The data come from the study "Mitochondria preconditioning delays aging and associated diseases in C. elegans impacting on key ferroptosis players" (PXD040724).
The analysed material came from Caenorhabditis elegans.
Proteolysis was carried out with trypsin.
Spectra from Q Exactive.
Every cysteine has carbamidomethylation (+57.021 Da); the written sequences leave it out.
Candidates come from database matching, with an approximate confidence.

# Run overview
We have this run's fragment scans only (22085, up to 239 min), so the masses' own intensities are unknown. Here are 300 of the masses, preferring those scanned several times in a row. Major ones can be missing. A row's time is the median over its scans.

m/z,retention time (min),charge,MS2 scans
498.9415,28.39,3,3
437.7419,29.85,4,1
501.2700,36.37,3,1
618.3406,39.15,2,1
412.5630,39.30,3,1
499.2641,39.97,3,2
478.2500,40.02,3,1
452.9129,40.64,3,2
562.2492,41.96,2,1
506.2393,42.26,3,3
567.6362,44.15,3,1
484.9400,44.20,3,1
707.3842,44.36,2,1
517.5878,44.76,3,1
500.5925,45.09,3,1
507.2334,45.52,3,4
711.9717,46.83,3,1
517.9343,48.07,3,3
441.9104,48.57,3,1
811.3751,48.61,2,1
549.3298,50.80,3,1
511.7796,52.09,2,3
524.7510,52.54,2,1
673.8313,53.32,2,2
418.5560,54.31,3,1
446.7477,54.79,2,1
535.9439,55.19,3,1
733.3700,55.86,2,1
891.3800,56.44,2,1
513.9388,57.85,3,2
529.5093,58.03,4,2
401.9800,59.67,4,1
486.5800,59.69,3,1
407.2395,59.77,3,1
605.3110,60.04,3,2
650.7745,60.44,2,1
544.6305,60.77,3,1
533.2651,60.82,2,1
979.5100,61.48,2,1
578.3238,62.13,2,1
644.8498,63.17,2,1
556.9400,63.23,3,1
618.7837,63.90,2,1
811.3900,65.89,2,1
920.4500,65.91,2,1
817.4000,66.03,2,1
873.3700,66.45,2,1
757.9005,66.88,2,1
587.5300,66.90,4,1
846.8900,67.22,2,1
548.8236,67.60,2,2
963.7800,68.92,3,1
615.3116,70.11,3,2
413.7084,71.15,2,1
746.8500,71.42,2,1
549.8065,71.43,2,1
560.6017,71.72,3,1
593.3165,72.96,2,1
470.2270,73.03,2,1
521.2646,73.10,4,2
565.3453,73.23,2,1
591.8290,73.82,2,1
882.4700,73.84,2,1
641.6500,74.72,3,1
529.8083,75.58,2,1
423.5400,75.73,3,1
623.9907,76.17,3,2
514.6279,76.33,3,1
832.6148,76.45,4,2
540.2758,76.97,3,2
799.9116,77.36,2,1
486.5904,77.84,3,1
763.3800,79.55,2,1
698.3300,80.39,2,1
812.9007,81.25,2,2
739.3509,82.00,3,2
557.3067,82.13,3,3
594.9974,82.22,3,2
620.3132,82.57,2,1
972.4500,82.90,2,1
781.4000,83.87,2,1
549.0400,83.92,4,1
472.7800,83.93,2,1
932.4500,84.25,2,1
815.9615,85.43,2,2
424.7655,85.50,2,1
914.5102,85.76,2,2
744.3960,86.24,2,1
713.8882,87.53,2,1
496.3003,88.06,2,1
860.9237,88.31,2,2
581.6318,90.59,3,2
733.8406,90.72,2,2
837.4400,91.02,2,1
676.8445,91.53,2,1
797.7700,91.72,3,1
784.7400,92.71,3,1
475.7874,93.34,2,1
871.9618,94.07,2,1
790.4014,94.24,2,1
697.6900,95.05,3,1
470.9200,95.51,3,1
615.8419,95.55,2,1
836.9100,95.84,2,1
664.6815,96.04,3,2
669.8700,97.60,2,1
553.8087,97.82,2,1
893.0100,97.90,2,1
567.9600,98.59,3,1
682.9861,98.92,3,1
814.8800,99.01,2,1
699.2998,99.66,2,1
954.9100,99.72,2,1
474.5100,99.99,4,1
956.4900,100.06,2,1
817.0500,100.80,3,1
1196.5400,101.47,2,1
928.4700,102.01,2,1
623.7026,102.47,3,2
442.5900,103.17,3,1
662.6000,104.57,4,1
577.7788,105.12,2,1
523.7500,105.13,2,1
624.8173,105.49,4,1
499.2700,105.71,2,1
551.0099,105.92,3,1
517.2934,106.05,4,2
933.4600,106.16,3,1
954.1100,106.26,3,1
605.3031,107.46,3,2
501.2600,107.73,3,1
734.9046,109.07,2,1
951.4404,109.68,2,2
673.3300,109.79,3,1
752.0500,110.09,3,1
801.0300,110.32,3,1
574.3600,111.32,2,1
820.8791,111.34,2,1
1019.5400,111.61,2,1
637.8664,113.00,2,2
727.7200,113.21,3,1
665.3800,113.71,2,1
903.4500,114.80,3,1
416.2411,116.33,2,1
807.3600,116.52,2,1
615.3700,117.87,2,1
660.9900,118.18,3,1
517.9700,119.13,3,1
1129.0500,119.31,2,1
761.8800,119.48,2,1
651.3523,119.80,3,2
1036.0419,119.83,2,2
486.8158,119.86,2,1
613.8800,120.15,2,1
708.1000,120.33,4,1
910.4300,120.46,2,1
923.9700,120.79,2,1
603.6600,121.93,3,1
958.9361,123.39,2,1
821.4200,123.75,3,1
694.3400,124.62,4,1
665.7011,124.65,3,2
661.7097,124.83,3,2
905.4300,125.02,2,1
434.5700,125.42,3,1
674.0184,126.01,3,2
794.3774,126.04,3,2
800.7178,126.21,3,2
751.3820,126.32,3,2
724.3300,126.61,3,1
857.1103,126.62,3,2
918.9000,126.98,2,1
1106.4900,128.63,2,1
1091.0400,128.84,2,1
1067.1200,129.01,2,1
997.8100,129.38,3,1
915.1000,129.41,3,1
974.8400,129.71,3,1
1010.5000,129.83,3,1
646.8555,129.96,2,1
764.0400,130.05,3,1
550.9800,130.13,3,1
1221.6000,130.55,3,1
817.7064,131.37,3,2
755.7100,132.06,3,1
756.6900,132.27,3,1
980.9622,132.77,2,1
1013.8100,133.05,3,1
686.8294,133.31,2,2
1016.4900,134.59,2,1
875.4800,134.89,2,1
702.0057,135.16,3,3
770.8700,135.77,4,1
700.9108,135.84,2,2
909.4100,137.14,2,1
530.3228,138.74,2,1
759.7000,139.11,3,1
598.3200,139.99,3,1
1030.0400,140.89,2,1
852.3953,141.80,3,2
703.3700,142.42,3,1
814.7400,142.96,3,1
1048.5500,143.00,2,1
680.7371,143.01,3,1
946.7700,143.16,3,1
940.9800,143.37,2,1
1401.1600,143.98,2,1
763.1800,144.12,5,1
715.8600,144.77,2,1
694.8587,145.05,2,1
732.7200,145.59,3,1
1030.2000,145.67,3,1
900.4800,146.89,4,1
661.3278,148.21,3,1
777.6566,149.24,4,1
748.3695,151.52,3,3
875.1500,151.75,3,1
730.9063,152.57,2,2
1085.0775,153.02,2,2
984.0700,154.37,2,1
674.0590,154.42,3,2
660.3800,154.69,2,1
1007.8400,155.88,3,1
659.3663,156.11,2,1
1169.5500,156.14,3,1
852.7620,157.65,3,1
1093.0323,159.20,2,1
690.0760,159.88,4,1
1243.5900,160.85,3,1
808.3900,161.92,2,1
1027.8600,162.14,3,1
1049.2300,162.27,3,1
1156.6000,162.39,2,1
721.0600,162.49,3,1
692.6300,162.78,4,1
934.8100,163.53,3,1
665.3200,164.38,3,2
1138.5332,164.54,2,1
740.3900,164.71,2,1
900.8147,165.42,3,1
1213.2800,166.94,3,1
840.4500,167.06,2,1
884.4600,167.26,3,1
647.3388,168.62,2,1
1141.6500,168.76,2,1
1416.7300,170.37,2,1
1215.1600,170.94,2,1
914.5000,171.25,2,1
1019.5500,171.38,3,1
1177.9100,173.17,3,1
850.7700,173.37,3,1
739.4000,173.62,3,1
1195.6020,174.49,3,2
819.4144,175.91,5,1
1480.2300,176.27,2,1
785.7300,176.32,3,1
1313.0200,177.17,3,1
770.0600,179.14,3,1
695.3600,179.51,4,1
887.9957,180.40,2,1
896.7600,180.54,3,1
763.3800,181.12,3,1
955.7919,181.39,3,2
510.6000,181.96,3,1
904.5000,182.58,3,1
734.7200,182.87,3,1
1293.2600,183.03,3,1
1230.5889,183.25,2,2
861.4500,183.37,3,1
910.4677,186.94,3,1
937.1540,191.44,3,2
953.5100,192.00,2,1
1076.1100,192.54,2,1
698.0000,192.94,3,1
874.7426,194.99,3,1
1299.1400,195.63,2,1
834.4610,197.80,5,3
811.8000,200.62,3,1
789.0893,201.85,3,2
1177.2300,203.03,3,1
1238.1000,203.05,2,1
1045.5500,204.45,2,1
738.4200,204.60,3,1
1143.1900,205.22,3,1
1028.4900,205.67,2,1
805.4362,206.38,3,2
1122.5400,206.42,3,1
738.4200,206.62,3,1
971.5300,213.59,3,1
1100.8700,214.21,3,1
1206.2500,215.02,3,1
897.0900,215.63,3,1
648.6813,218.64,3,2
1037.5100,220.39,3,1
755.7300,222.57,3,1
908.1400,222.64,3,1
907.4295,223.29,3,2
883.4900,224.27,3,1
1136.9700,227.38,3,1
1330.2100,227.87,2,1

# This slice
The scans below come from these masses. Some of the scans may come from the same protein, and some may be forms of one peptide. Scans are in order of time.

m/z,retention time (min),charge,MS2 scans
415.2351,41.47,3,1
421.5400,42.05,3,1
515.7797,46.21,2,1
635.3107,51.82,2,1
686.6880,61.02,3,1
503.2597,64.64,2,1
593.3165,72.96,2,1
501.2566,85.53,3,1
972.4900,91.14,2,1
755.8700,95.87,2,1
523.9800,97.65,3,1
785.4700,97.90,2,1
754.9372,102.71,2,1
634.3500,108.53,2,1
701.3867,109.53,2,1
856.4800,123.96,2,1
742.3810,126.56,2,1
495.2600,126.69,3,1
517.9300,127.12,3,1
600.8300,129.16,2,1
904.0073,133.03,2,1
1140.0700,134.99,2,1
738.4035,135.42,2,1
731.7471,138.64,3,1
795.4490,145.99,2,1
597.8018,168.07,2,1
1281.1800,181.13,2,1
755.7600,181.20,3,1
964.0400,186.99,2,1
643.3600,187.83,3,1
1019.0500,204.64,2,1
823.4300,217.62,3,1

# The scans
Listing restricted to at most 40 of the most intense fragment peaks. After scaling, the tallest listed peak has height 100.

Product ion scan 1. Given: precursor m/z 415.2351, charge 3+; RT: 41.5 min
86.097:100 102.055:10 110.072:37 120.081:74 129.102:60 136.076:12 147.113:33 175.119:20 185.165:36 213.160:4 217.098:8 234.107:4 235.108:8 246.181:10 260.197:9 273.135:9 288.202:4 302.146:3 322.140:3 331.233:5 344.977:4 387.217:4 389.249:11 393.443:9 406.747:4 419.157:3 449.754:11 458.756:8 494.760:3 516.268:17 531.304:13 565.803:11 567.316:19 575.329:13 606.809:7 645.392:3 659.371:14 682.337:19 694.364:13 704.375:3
Fragment ions: y1 +K (147.113) | y2 +L (260.197) | y3 +A (331.233) | y6 +NVD (659.371) | y8++ +EK (458.756) | y9++ +D (516.268) | y10++ +V (565.803) | b2 +LV (213.160) | y1-H2O (129.102) | y8-H2O++ (449.754) | b5-H2O (567.316) | b6-NH3 (682.337) | a2 (185.165) | immonium L/I (86.097) | immonium E (102.055)
Peptide call: LVDEKNVDALK - 0.99

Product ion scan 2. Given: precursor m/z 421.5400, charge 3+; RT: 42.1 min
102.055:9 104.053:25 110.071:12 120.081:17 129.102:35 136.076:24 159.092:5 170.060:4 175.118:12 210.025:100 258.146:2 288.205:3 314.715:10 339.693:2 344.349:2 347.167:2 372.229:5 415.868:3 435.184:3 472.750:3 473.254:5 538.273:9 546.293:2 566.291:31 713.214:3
Fragment ions: y1 +R (175.118) | y2 +L (288.205) | y4 +EE (546.293) | y8++ (472.750) | y9++ +M (538.273) | immonium E (102.055) | immonium M (104.053) | immonium W (159.092) | y8++ iso1 (473.254)
Peptide call: WMGNRAEELR at M+1 - 0.90

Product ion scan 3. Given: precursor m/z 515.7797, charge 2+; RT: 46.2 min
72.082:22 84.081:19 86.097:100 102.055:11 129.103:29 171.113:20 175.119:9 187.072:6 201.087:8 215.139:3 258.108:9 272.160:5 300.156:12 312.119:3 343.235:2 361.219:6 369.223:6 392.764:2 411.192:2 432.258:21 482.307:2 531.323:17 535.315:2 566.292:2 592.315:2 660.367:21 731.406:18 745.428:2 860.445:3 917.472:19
Fragment ions: y1 +R (175.119) | y3 +SV (361.219) | y4 +A (432.258) | y5 +V (531.323) | y6 +E (660.367) | y7 +A (731.406) | y8 +E (860.445) | y9 +G (917.472) | b2 +IG (171.113) | b3 +E (300.156) | a3 (272.160) | internal GE (187.072) | internal EA (201.087) | internal GEA (258.108) | immonium V (72.082) | immonium L/I (86.097) | immonium E (102.055)
Peptide call: IGEAEVASVR - 0.99

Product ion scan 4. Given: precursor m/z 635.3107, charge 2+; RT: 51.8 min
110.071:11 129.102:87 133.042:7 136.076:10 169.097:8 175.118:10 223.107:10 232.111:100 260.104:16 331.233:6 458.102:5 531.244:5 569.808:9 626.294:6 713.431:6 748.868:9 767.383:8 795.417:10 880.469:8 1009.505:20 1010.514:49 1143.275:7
Fragment ions: y3 +IAK (331.233) | y7 (795.417) | y9 +SQ (1010.514) | b2 +CV (260.104) | y1-H2O (129.102) | a1 (133.042) | a2 (232.111) | parent-H2O++ (626.294)
Peptide call: CVSQTESFIAK - 0.80

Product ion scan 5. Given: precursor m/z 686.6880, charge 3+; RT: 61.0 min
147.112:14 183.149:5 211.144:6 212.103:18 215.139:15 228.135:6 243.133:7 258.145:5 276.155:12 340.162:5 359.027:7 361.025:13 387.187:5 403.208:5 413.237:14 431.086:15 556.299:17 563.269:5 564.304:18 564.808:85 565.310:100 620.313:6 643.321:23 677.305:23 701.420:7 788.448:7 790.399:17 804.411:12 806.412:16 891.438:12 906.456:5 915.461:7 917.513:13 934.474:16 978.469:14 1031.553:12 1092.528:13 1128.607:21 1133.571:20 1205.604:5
Fragment ions: y1 +K (147.112) | y2 +E (276.155) | y5 +SAE (563.269) | y6 +N (677.305) | y7 +L (790.399) | y8 +T (891.438) | y9 +S (978.469) | y10 +N (1092.528) | y11 +L (1205.604) | b5 (643.321) | y2-H2O (258.145) | y3-H2O (387.187) | y16-NH3++ (906.456)
Peptide call: TKEFHPLLNSTLNSAEEK - 0.99

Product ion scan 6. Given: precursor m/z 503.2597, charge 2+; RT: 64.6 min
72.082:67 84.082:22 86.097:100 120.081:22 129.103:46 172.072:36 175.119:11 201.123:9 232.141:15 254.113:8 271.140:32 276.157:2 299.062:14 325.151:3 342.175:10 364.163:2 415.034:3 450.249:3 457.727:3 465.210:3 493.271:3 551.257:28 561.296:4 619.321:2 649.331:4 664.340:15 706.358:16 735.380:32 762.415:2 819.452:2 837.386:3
Fragment ions: y1 +R (175.119) | y2 +G (232.141) | y5 +GFD (551.257) | y6 +I (664.340) | y7 +A (735.380) | b2 +NG (172.072) | b3 +V (271.140) | b4 +A (342.175) | b3-NH3 (254.113) | b4-NH3 (325.151) | immonium V (72.082) | immonium L/I (86.097) | immonium F (120.081)
Peptide call: NGVAIGFDGR - 0.99

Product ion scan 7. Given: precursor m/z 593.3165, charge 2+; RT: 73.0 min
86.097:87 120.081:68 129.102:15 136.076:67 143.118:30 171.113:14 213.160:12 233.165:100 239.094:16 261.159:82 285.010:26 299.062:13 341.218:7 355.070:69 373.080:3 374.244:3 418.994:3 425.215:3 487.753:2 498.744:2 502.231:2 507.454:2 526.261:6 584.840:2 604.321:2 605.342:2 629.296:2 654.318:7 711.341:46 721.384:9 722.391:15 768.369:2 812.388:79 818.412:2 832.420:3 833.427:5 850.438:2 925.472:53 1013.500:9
Fragment ions: y3 +YSR (425.215) | y4 +T (526.261) | y5 +Q (654.318) | y6 +G (711.341) | y7 +T (812.388) | y8 +I (925.472) | b2 +FL (261.159) | b3 +I (374.244) | a2 (233.165) | immonium L/I (86.097) | immonium F (120.081) | immonium Y (136.076)
Peptide call: FLITGQTYSR - 0.99

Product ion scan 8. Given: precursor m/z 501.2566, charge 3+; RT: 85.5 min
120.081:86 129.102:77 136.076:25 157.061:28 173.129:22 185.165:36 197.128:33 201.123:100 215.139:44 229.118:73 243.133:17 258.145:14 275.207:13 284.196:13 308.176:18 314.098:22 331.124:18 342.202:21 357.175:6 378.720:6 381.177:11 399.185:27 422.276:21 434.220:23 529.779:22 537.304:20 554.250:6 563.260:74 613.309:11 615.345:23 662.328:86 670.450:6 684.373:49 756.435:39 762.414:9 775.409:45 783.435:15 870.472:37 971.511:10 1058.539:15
Fragment ions: y2 +KK (275.207) | y3 +F (422.276) | y4 +D (537.304) | y5 +F (684.373) | y6 +V (783.435) | y7 +S (870.472) | y8 +T (971.511) | y9 +S (1058.539) | y9++ (529.779) | b3 +SNE (331.124) | y1-H2O (129.102) | b3-NH3 (314.098) | internal NEL (357.175) | immonium F (120.081)
Peptide call: SNELSTSVFDFKK - 0.99

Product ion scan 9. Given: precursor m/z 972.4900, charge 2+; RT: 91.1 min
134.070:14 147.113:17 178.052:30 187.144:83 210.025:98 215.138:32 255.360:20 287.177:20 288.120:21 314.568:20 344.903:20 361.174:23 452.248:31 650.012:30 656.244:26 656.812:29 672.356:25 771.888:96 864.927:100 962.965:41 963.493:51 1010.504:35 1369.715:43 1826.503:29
Fragment ions: y1 +K (147.113) | y4 +TGF (452.248) | y9 (1010.504) | y14++ (771.888) | y16++ +AD (864.927) | b2 +TI (215.138) | a2 (187.144)
Peptide call: TIADAEGFKNETTLTGFK at M+1 - 0.90

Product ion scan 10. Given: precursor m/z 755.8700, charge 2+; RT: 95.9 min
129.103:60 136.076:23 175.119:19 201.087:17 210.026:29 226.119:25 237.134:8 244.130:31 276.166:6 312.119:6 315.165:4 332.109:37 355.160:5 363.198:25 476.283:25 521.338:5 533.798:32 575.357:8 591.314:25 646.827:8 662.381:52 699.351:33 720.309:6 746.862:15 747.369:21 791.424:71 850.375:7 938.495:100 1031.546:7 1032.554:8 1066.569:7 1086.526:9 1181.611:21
Fragment ions: y1 +R (175.119) | y2 +T (276.166) | y3 +S (363.198) | y4 +L (476.283) | y5 +V (575.357) | y6 +S (662.381) | y7 +E (791.424) | y8 +F (938.495) | y9++ +K (533.798) | y10 +D (1181.611) | y10++ (591.314) | y12++ +SE (699.351) | b2 +[Acetyl]-AS (201.087) | y11-H2O++ (646.827) | b3-H2O (312.119) | parent-H2O++ (746.862) | internal DK (244.130) | internal SED (332.109) | parent-H2O++ iso1 (747.369)
Peptide call: [Acetyl]-ASEDKFESVLSTR - 0.99

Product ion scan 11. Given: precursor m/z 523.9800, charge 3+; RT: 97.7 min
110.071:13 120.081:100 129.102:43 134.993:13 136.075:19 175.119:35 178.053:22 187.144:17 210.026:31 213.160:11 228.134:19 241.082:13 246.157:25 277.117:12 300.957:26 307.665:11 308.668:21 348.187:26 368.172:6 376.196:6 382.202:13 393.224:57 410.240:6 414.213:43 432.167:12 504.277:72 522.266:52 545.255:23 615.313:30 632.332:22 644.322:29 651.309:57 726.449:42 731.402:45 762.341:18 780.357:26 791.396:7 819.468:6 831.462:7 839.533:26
Fragment ions: y3 +SNK (348.187) | y5 +GV (504.277) | y6 +Q (632.332) | y7 +V (731.402) | b7 (726.449) | b8 +I (839.533) | y1-H2O (129.102) | y6-NH3 (615.313) | y6-H2O++ (307.665)
Peptide call: VKNLASLIVQGVSNK - 0.90

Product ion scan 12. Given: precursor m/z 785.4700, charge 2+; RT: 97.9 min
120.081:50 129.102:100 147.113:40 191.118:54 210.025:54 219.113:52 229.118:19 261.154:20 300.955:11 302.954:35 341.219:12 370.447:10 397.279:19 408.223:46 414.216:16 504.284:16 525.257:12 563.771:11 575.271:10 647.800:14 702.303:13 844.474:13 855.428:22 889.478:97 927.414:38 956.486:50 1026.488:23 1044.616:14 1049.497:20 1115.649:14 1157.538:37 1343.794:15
Fragment ions: y1 +K (147.113) | y2 +N (261.154) | y5 +GVS (504.284) | y8 +IVQ (844.474) | y10 +SL (1044.616) | y11 +A (1115.649) | y1-H2O (129.102)
Peptide call: VKNLASLIVQGVSNK - 0.90

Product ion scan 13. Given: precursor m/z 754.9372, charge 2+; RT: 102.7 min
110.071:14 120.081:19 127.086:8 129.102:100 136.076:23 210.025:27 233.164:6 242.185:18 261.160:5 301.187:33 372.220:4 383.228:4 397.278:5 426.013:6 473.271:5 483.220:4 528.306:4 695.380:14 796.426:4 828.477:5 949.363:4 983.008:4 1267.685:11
Fragment ions: y3 +PGK (301.187) | y4 +A (372.220) | y5 +T (473.271) | y8 +ELI (828.477) | y11 +YYI (1267.685) | b2 +IK (242.185) | y1-H2O (129.102) | internal ITAP (383.228) | immonium Y (136.076)
Peptide call: IKYYIELITAPGK - 0.90

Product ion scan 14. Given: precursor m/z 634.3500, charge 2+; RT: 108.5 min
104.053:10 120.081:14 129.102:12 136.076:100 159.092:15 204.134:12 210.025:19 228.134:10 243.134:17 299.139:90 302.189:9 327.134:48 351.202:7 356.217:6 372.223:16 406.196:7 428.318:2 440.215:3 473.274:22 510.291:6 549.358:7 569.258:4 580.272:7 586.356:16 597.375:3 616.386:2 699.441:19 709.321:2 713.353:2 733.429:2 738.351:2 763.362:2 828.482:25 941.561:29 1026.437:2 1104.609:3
Against scan 13, the neutral mass is about 241.17 Da lighter. The peaks in common include that scan's y4, y5 and y8.
Fragment ions: y2 +GK (204.134) | y4 +AP (372.223) | y5 +T (473.274) | y6 +I (586.356) | y7 +L (699.441) | y8 +E (828.482) | y9 +I (941.561) | y10 +Y (1104.609) | b2 +YY (327.134) | b3 +I (440.215) | b4 +E (569.258) | y1-H2O (129.102) | y5-H2O++ (228.134) | a2 (299.139) | internal IE (243.134) | internal IEL (356.217) | internal YIE (406.196) | immonium Y (136.076)
Peptide call: YYIELITAPGK - 0.99

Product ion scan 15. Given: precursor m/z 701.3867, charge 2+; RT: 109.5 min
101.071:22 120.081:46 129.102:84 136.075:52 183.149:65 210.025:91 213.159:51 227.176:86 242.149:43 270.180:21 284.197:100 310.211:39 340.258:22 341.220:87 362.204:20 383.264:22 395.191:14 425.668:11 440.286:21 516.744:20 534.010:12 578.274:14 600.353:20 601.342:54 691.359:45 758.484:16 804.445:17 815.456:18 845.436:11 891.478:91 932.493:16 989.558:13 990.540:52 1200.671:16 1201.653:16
Fragment ions: y3 +TNK (362.204) | y5 +SE (578.274) | y6 +L (691.359) | y7 +I (804.445) | y8 +S (891.478) | y9 +V (990.540) | y11 +PL (1200.671) | y1-H2O (129.102) | b4-NH3 (395.191) | internal PLV (310.211)
Peptide call: NSPLVSILSETNK - 0.99

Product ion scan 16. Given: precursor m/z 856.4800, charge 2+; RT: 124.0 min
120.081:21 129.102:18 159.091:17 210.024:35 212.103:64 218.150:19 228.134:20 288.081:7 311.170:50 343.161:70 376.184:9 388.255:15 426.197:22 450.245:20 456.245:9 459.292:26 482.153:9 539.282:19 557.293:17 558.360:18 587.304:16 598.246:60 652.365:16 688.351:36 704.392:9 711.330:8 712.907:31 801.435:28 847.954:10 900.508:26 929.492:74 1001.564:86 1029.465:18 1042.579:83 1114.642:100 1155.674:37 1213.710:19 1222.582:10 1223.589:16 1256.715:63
Fragment ions: y4 (450.245) | y5 +H (587.304) | y6 +T (688.351) | y7 +I (801.435) | y8 +Q (929.492) | y9 +I (1042.579) | y11 +TI (1256.715) | b2 +LN (228.134) | b3 +D (343.161) | b4 +L (456.245) | b5 +T (557.293) | b5-H2O (539.282) | b6-H2O (652.365) | immonium F (120.081)
Peptide call: LNDLTIIQITHGFAR - 0.99
Looks chimeric with: DGDPNVLTNEVVAGIAK (2+), giving y2 (218.150) | b3 (288.081) | y4 (388.255) | y5 (459.292) | y6 (558.360) | b6 (598.246) | b7 (711.330) | y9 (900.508) | y10 (1001.564) | y11 (1114.642) | y12 (1213.710)

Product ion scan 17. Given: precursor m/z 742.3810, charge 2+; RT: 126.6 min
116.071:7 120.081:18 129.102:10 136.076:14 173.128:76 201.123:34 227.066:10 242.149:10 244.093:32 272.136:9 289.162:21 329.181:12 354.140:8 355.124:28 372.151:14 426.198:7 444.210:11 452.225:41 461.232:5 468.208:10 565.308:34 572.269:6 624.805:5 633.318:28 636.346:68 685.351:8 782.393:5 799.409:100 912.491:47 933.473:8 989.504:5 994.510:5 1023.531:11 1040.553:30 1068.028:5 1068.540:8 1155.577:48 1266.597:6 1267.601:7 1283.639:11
Fragment ions: y2 +NR (289.162) | y3 +Y (452.225) | y4 +L (565.308) | y5 +A (636.346) | y6 +Y (799.409) | y7 +L (912.491) | y8 +Q (1040.553) | y9 +D (1155.577) | y10 +Q (1283.639) | b2 +SL (201.123) | b3 +Q (329.181) | b4 +D (444.210) | b5 +Q (572.269) | b6 +L (685.351) | y2-NH3 (272.136) | y8-NH3 (1023.531) | y10-H2O++ (633.318) | b4-H2O (426.198) | a2 (173.128) | internal LQ (242.149) | internal QD (244.093) | internal QDQ (372.151) | immonium Y (136.076)
Peptide call: SLQDQLYALYNR - 0.99

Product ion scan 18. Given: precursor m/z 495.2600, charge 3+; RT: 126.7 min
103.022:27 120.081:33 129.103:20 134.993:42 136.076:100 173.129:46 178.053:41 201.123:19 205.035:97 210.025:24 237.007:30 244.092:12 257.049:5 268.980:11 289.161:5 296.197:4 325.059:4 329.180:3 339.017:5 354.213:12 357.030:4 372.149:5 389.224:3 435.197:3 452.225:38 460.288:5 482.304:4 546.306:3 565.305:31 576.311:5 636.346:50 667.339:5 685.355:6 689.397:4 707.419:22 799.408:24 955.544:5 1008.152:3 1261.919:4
The same neutral mass as scan 17, in a different charge state and at about the same time. The peaks in common include that scan's b2, b3, b6, y2, y3, y4, y5 and y6.
Fragment ions: y2 +NR (289.161) | y3 +Y (452.225) | y4 +L (565.305) | y5 +A (636.346) | y6 +Y (799.408) | b2 +SL (201.123) | b3 +Q (329.180) | b6 +DQL (685.355) | y3-NH3 (435.197) | b6-H2O (667.339) | a2 (173.129) | internal QD (244.092) | internal QDQ (372.149) | immonium Y (136.076)
Peptide call: SLQDQLYALYNR - 0.90

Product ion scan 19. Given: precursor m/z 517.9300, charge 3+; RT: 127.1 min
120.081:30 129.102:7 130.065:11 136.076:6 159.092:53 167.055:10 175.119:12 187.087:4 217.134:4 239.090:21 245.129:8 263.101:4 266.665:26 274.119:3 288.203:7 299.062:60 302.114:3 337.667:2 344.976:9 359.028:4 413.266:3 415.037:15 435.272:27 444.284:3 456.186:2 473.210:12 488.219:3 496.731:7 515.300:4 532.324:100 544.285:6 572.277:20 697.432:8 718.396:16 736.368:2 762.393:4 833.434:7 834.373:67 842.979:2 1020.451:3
Fragment ions: y1 +R (175.119) | y2 +I (288.203) | y3 +F (435.272) | y4 +P (532.324) | y4++ (266.665) | y5 +W (718.396) | y6 +D (833.434) | b4 (473.210) | b5 +V (572.277) | b7 +FD (834.373) | b8 +W (1020.451) | y4-NH3 (515.300) | b4-NH3 (456.186) | a5 (544.285) | internal PF-CO (217.134) | internal PF (245.129) | internal FD (263.101) | internal DW-CO (274.119) | internal DW (302.114) | immonium F (120.081) | immonium W (159.092)
Peptide call: SNRDVFDWPFIR - 0.99

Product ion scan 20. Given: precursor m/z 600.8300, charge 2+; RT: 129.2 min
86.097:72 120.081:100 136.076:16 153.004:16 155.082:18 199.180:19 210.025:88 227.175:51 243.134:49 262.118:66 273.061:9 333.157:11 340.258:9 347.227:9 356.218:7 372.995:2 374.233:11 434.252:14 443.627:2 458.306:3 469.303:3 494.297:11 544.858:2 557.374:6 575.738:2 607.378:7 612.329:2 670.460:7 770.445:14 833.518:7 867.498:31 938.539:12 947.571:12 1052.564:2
Fragment ions: no assignments
Peptide call: no confident match

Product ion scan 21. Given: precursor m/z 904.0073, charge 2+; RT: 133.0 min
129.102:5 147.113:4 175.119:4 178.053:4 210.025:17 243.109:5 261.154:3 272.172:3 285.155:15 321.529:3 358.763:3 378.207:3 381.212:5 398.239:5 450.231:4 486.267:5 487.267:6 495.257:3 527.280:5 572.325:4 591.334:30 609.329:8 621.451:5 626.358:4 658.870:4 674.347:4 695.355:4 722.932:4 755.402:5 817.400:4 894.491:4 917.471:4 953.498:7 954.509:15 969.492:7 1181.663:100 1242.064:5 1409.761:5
Fragment ions: y1 +R (175.119) | y11 (1181.663) | y11++ (591.334) | y13 +EV (1409.761) | b3 +GLN (285.155) | b4 +I (398.239) | b5 +E (527.280) | b4-NH3 (381.212) | b6-NH3 (609.329) | internal PPSVN (495.257)
Peptide call: GLNIEVPPSVNLTIGQR - 0.90

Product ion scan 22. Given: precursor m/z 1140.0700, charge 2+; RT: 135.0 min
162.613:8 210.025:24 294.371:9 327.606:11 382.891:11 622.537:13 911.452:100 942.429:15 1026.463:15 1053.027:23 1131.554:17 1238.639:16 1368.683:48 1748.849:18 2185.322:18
Fragment ions: y7 (911.452) | y8 +D (1026.463) | y10 +VI (1238.639) | y18++ (1053.027) | b9 (942.429) | b13 (1368.683) | parent-NH3++ (1131.554)
Peptide call: SSPLFHSADVVIDPYFEVEK - 0.90

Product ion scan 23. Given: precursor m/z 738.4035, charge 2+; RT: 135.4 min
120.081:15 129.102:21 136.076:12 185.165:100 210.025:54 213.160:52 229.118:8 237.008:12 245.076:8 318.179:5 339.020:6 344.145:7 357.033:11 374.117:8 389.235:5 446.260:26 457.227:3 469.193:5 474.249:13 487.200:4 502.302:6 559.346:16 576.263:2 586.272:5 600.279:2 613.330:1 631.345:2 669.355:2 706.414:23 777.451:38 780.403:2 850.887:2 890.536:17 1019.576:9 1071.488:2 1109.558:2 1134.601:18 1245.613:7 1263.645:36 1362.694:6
Fragment ions: y3 +LEK (389.235) | y4 +G (446.260) | y5 +L (559.346) | y6 +F (706.414) | y7 +A (777.451) | y8 +I (890.536) | y9 +E (1019.576) | y10 +D (1134.601) | y11 +E (1263.645) | b2 +IV (213.160) | b4 +ED (457.227) | b5 +E (586.272) | y1-H2O (129.102) | a2 (185.165) | internal VE (229.118) | internal ED (245.076) | internal FLG (318.179) | internal VED (344.145) | internal EDE (374.117) | internal EDEI (487.200) | immonium F (120.081)
Peptide call: IVEDEIAFLGLEK - 0.99

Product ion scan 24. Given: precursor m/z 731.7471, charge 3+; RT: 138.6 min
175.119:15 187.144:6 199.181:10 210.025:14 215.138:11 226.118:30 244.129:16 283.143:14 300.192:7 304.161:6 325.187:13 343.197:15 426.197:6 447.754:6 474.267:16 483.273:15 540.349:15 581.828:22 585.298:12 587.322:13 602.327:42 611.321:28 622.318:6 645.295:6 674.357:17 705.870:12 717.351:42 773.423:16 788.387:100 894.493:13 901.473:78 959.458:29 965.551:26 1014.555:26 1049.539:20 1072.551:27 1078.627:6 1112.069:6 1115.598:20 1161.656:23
Fragment ions: y1 +R (175.119) | y2 +E (304.161) | y4 +GL (474.267) | y5 +Q (602.327) | y6 +D (717.351) | y7 +A (788.387) | y8 +L (901.473) | y9 +I (1014.555) | y10 +T (1115.598) | b5 (540.349) | b8++ +PQE (447.754) | b9++ +A (483.273) | b10 +L (1078.627) | y5-NH3 (585.298) | b11-H2O (1161.656) | b11-NH3++ (581.828) | internal LT-CO (187.144) | internal LT (215.138) | internal PQ (226.118) | internal APQE (426.197)
Peptide call: KLINAPQEALTILADQGLER - 0.99

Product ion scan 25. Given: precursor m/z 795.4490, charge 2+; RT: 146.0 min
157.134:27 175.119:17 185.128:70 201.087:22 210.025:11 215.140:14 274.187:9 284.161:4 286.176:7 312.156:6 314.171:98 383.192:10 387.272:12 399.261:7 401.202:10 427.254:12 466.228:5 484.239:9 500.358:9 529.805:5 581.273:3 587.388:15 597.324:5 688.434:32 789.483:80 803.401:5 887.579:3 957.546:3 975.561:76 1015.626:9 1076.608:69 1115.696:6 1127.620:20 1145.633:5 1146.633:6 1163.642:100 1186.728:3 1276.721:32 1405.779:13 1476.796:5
Fragment ions: y1 +R (175.119) | y2 +V (274.187) | y3 +L (387.272) | y4 +L (500.358) | y5 +S (587.388) | y6 +T (688.434) | y7 +T (789.483) | y8 +W (975.561) | y9 +T (1076.608) | y10 +S (1163.642) | y11 +L (1276.721) | y12 +E (1405.779) | y13 +A (1476.796) | b2 +IA (185.128) | b3 +E (314.171) | b4 +L (427.254) | y8-H2O (957.546) | y9-H2O++ (529.805) | y10-H2O (1145.633) | b6-H2O (597.324) | a2 (157.134) | a3 (286.176) | a4 (399.261) | internal AE (201.087) | internal AELS (401.202) | y10-H2O iso1 (1146.633)
Peptide call: IAELSTWTTSLLVR - 0.99

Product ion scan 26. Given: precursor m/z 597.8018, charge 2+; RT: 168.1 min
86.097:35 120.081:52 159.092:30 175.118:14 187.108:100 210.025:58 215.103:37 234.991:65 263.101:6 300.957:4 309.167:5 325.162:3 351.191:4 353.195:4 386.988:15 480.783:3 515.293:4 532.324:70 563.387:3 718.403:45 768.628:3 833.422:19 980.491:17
Against scan 19, this peptide measures about 357.18 Da lighter. The peaks in common include scan 19's y1, y4, y5 and y6. Shifted by that mass: scan 19's b5 to 215.103 (b2 here).
Fragment ions: y1 +R (175.118) | y4 +PFI (532.324) | y5 +W (718.403) | y6 +D (833.422) | y7 +F (980.491) | b2 +DV (215.103) | y4-NH3 (515.293) | y5-NH3++ (351.191) | a2 (187.108) | internal FD (263.101) | immonium L/I (86.097) | immonium F (120.081) | immonium W (159.092)
Peptide call: DVFDWPFIR - 0.99

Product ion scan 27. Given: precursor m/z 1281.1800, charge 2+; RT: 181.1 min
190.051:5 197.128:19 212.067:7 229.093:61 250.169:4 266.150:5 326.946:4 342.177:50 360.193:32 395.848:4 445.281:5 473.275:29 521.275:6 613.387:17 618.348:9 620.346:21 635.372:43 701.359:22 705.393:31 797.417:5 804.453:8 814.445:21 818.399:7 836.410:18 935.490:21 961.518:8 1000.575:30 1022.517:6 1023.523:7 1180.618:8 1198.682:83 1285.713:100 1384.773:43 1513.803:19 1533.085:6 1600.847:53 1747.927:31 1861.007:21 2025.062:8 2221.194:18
Fragment ions: y6 (705.393) | y7 +V (804.453) | y9 +PV (1000.575) | y11 +PT (1198.682) | y12 +S (1285.713) | y13 +V (1384.773) | y14 +E (1513.803) | y15 +S (1600.847) | y16 +F (1747.927) | y17 +L (1861.007) | b2 +NN (229.093) | b3 +I (342.177) | b6 +PVY (701.359) | b7 +L (814.445) | b8 +F (961.518) | b2-NH3 (212.067) | b5-NH3 (521.275) | b7-NH3 (797.417) | internal PV (197.128) | internal PVY (360.193) | internal IPVY (473.275) | internal PVYLF (620.346)
Peptide call: NNIPVYLFSEVSPTPVVSWATIK - 0.99

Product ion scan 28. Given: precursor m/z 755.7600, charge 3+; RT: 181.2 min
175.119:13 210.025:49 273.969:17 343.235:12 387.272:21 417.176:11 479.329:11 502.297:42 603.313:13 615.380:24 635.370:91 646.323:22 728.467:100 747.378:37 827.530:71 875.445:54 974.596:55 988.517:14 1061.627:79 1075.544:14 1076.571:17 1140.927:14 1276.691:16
Fragment ions: y1 +R (175.119) | y3 +IV (387.272) | y4 +D (502.297) | y5 +L (615.380) | y6 +L (728.467) | y7 +V (827.530) | y8 +F (974.596) | y9 +S (1061.627) | b6 (747.378) | b7 +Q (875.445) | b8 +L (988.517) | b9 +S (1075.544)
Peptide call: ARNYLEQLSQSFVLLDIVR at M+1 - 0.95

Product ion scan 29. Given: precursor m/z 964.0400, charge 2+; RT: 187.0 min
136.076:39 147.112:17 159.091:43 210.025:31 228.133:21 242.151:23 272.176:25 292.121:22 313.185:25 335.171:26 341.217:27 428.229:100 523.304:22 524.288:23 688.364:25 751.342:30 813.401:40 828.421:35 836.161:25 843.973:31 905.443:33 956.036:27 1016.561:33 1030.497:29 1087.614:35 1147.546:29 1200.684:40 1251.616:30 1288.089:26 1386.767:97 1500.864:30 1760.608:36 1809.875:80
Fragment ions: y1 +K (147.112) | y9 (1016.561) | y10 +A (1087.614) | y11 +L (1200.684) | y12 +W (1386.767) | b2 +QL (242.151) | b3 +W (428.229) | b4-H2O (523.304) | b4-NH3 (524.288) | immonium W (159.091)
Peptide call: QLWIWLAEAEKELGLK - 0.90

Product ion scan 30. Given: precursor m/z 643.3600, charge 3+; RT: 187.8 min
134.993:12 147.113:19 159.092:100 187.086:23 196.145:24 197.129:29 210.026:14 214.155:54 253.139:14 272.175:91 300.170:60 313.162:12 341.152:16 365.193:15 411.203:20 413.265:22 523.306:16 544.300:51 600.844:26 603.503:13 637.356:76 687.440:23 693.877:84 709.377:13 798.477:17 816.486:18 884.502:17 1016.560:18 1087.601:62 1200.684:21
Fragment ions: y1 +K (147.113) | y6 (687.440) | y7 +E (816.486) | y9 +EA (1016.560) | y10 +A (1087.601) | y10++ (544.300) | y11 +L (1200.684) | y11++ (600.844) | y12++ +W (693.877) | y7-H2O (798.477) | b3-NH3 (411.203) | b4-H2O (523.306) | b5-H2O (709.377) | a2 (214.155) | parent-NH3+++ (637.356) | internal LW-CO (272.175) | internal LW (300.170) | immonium W (159.092)
Peptide call: QLWIWLAEAEKELGLK at M+1 - 0.90

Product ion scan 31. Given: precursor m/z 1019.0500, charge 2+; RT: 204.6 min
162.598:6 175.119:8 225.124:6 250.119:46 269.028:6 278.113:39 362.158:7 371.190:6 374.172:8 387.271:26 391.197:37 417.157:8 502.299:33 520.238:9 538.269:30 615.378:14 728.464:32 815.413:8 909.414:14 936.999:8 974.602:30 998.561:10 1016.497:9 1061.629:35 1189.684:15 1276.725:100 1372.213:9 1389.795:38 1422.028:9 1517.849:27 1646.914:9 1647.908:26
Fragment ions: y1 +R (175.119) | y3 +IV (387.271) | y4 +D (502.299) | y5 +L (615.378) | y6 +L (728.464) | y8 +FV (974.602) | y9 +S (1061.629) | y10 +Q (1189.684) | y11 +S (1276.725) | y12 +L (1389.795) | y13 +Q (1517.849) | y14 +E (1646.914) | b2 +NY (278.113) | b3 +L (391.197) | b4 +E (520.238) | b3-NH3 (374.172) | a2 (250.119) | internal LEQ (371.190)
Peptide call: NYLEQLSQSFVLLDIVR - 0.99

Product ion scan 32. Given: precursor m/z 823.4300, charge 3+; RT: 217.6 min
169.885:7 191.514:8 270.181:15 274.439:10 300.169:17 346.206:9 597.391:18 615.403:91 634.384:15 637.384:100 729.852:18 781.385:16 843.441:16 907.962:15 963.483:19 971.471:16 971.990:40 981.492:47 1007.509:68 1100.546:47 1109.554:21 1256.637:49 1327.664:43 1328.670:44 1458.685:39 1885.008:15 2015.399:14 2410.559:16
Fragment ions: y6 (781.385) | y8 +SL (981.492) | y9 +Q (1109.554) | y10 +F (1256.637) | y11 +A (1327.664) | y12 +M (1458.685) | y12++ (729.852) | y16++ (971.471) | b3 +GVL (270.181) | y8-H2O (963.483) | y11 iso1 (1328.670)
Peptide call: GVLWAQELLMAFQSLSEFRDK - 0.90

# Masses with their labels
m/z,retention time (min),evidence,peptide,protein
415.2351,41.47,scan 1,LVDEKNVDALK,pgm-2
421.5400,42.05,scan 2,WMGNRAEELR at M+1,pgm-2
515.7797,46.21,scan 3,IGEAEVASVR,pgm-2
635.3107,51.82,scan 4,CVSQTESFIAK (uncertain),"adsl-1, if the peptide is right"
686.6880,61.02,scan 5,TKEFHPLLNSTLNSAEEK,plin-1
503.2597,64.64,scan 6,NGVAIGFDGR,pgm-2
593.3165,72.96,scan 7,FLITGQTYSR,adsl-1
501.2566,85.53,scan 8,SNELSTSVFDFKK,plin-1
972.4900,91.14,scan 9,TIADAEGFKNETTLTGFK at M+1,pgm-2
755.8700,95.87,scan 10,[Acetyl]-ASEDKFESVLSTR,adsl-1
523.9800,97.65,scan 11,VKNLASLIVQGVSNK,plin-1
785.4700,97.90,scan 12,VKNLASLIVQGVSNK,plin-1
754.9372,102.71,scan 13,IKYYIELITAPGK,pgm-2
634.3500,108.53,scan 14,YYIELITAPGK,pgm-2
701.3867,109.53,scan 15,NSPLVSILSETNK,adsl-1
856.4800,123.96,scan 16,LNDLTIIQITHGFAR,pgm-2
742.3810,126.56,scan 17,SLQDQLYALYNR,pgm-2
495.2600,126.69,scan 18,SLQDQLYALYNR,pgm-2
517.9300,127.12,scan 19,SNRDVFDWPFIR,adsl-1
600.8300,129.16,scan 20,unlabelled,-
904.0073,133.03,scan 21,GLNIEVPPSVNLTIGQR,plin-1
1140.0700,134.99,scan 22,SSPLFHSADVVIDPYFEVEK,pgm-2
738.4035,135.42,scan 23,IVEDEIAFLGLEK,adsl-1
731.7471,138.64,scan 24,KLINAPQEALTILADQGLER,adsl-1
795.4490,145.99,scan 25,IAELSTWTTSLLVR,a variant or close relative of plin-1
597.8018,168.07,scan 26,DVFDWPFIR,adsl-1
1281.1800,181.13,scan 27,NNIPVYLFSEVSPTPVVSWATIK,pgm-2
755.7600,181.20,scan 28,ARNYLEQLSQSFVLLDIVR at M+1,plin-1
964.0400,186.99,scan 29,QLWIWLAEAEKELGLK,adsl-1
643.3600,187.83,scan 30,QLWIWLAEAEKELGLK at M+1,adsl-1
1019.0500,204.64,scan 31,NYLEQLSQSFVLLDIVR,plin-1
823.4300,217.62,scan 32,GVLWAQELLMAFQSLSEFRDK,adsl-1

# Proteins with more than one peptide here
- Scans 1, 2, 3, 6, 9, 13, 14, 16, 17, 18, 22 and 27: 11 peptides of Phosphoglucomutase-2 (pgm-2, O45934). These scans cover residues 31-41, 66-80, 91-100, 117-139, 200-219, 372-399, 445-456, 492-501 and 548-560 of its 595 residues.
- Scans 5, 8, 11, 12, 21, 25, 28 and 31: 7 peptides of Perilipin-1 homolog (plin-1, A8WHP8) or of its close relatives.
- Scans 7, 10, 15, 19, 23, 24, 26, 29, 30 and 32: 9 peptides of Adenylosuccinate lyase (adsl-1, Q21774). These scans cover residues 2-14, 18-30, 36-51, 63-74, 168-188, 232-241, 306-325 and 368-380 of its 478 residues. Scan 4 may belong here too.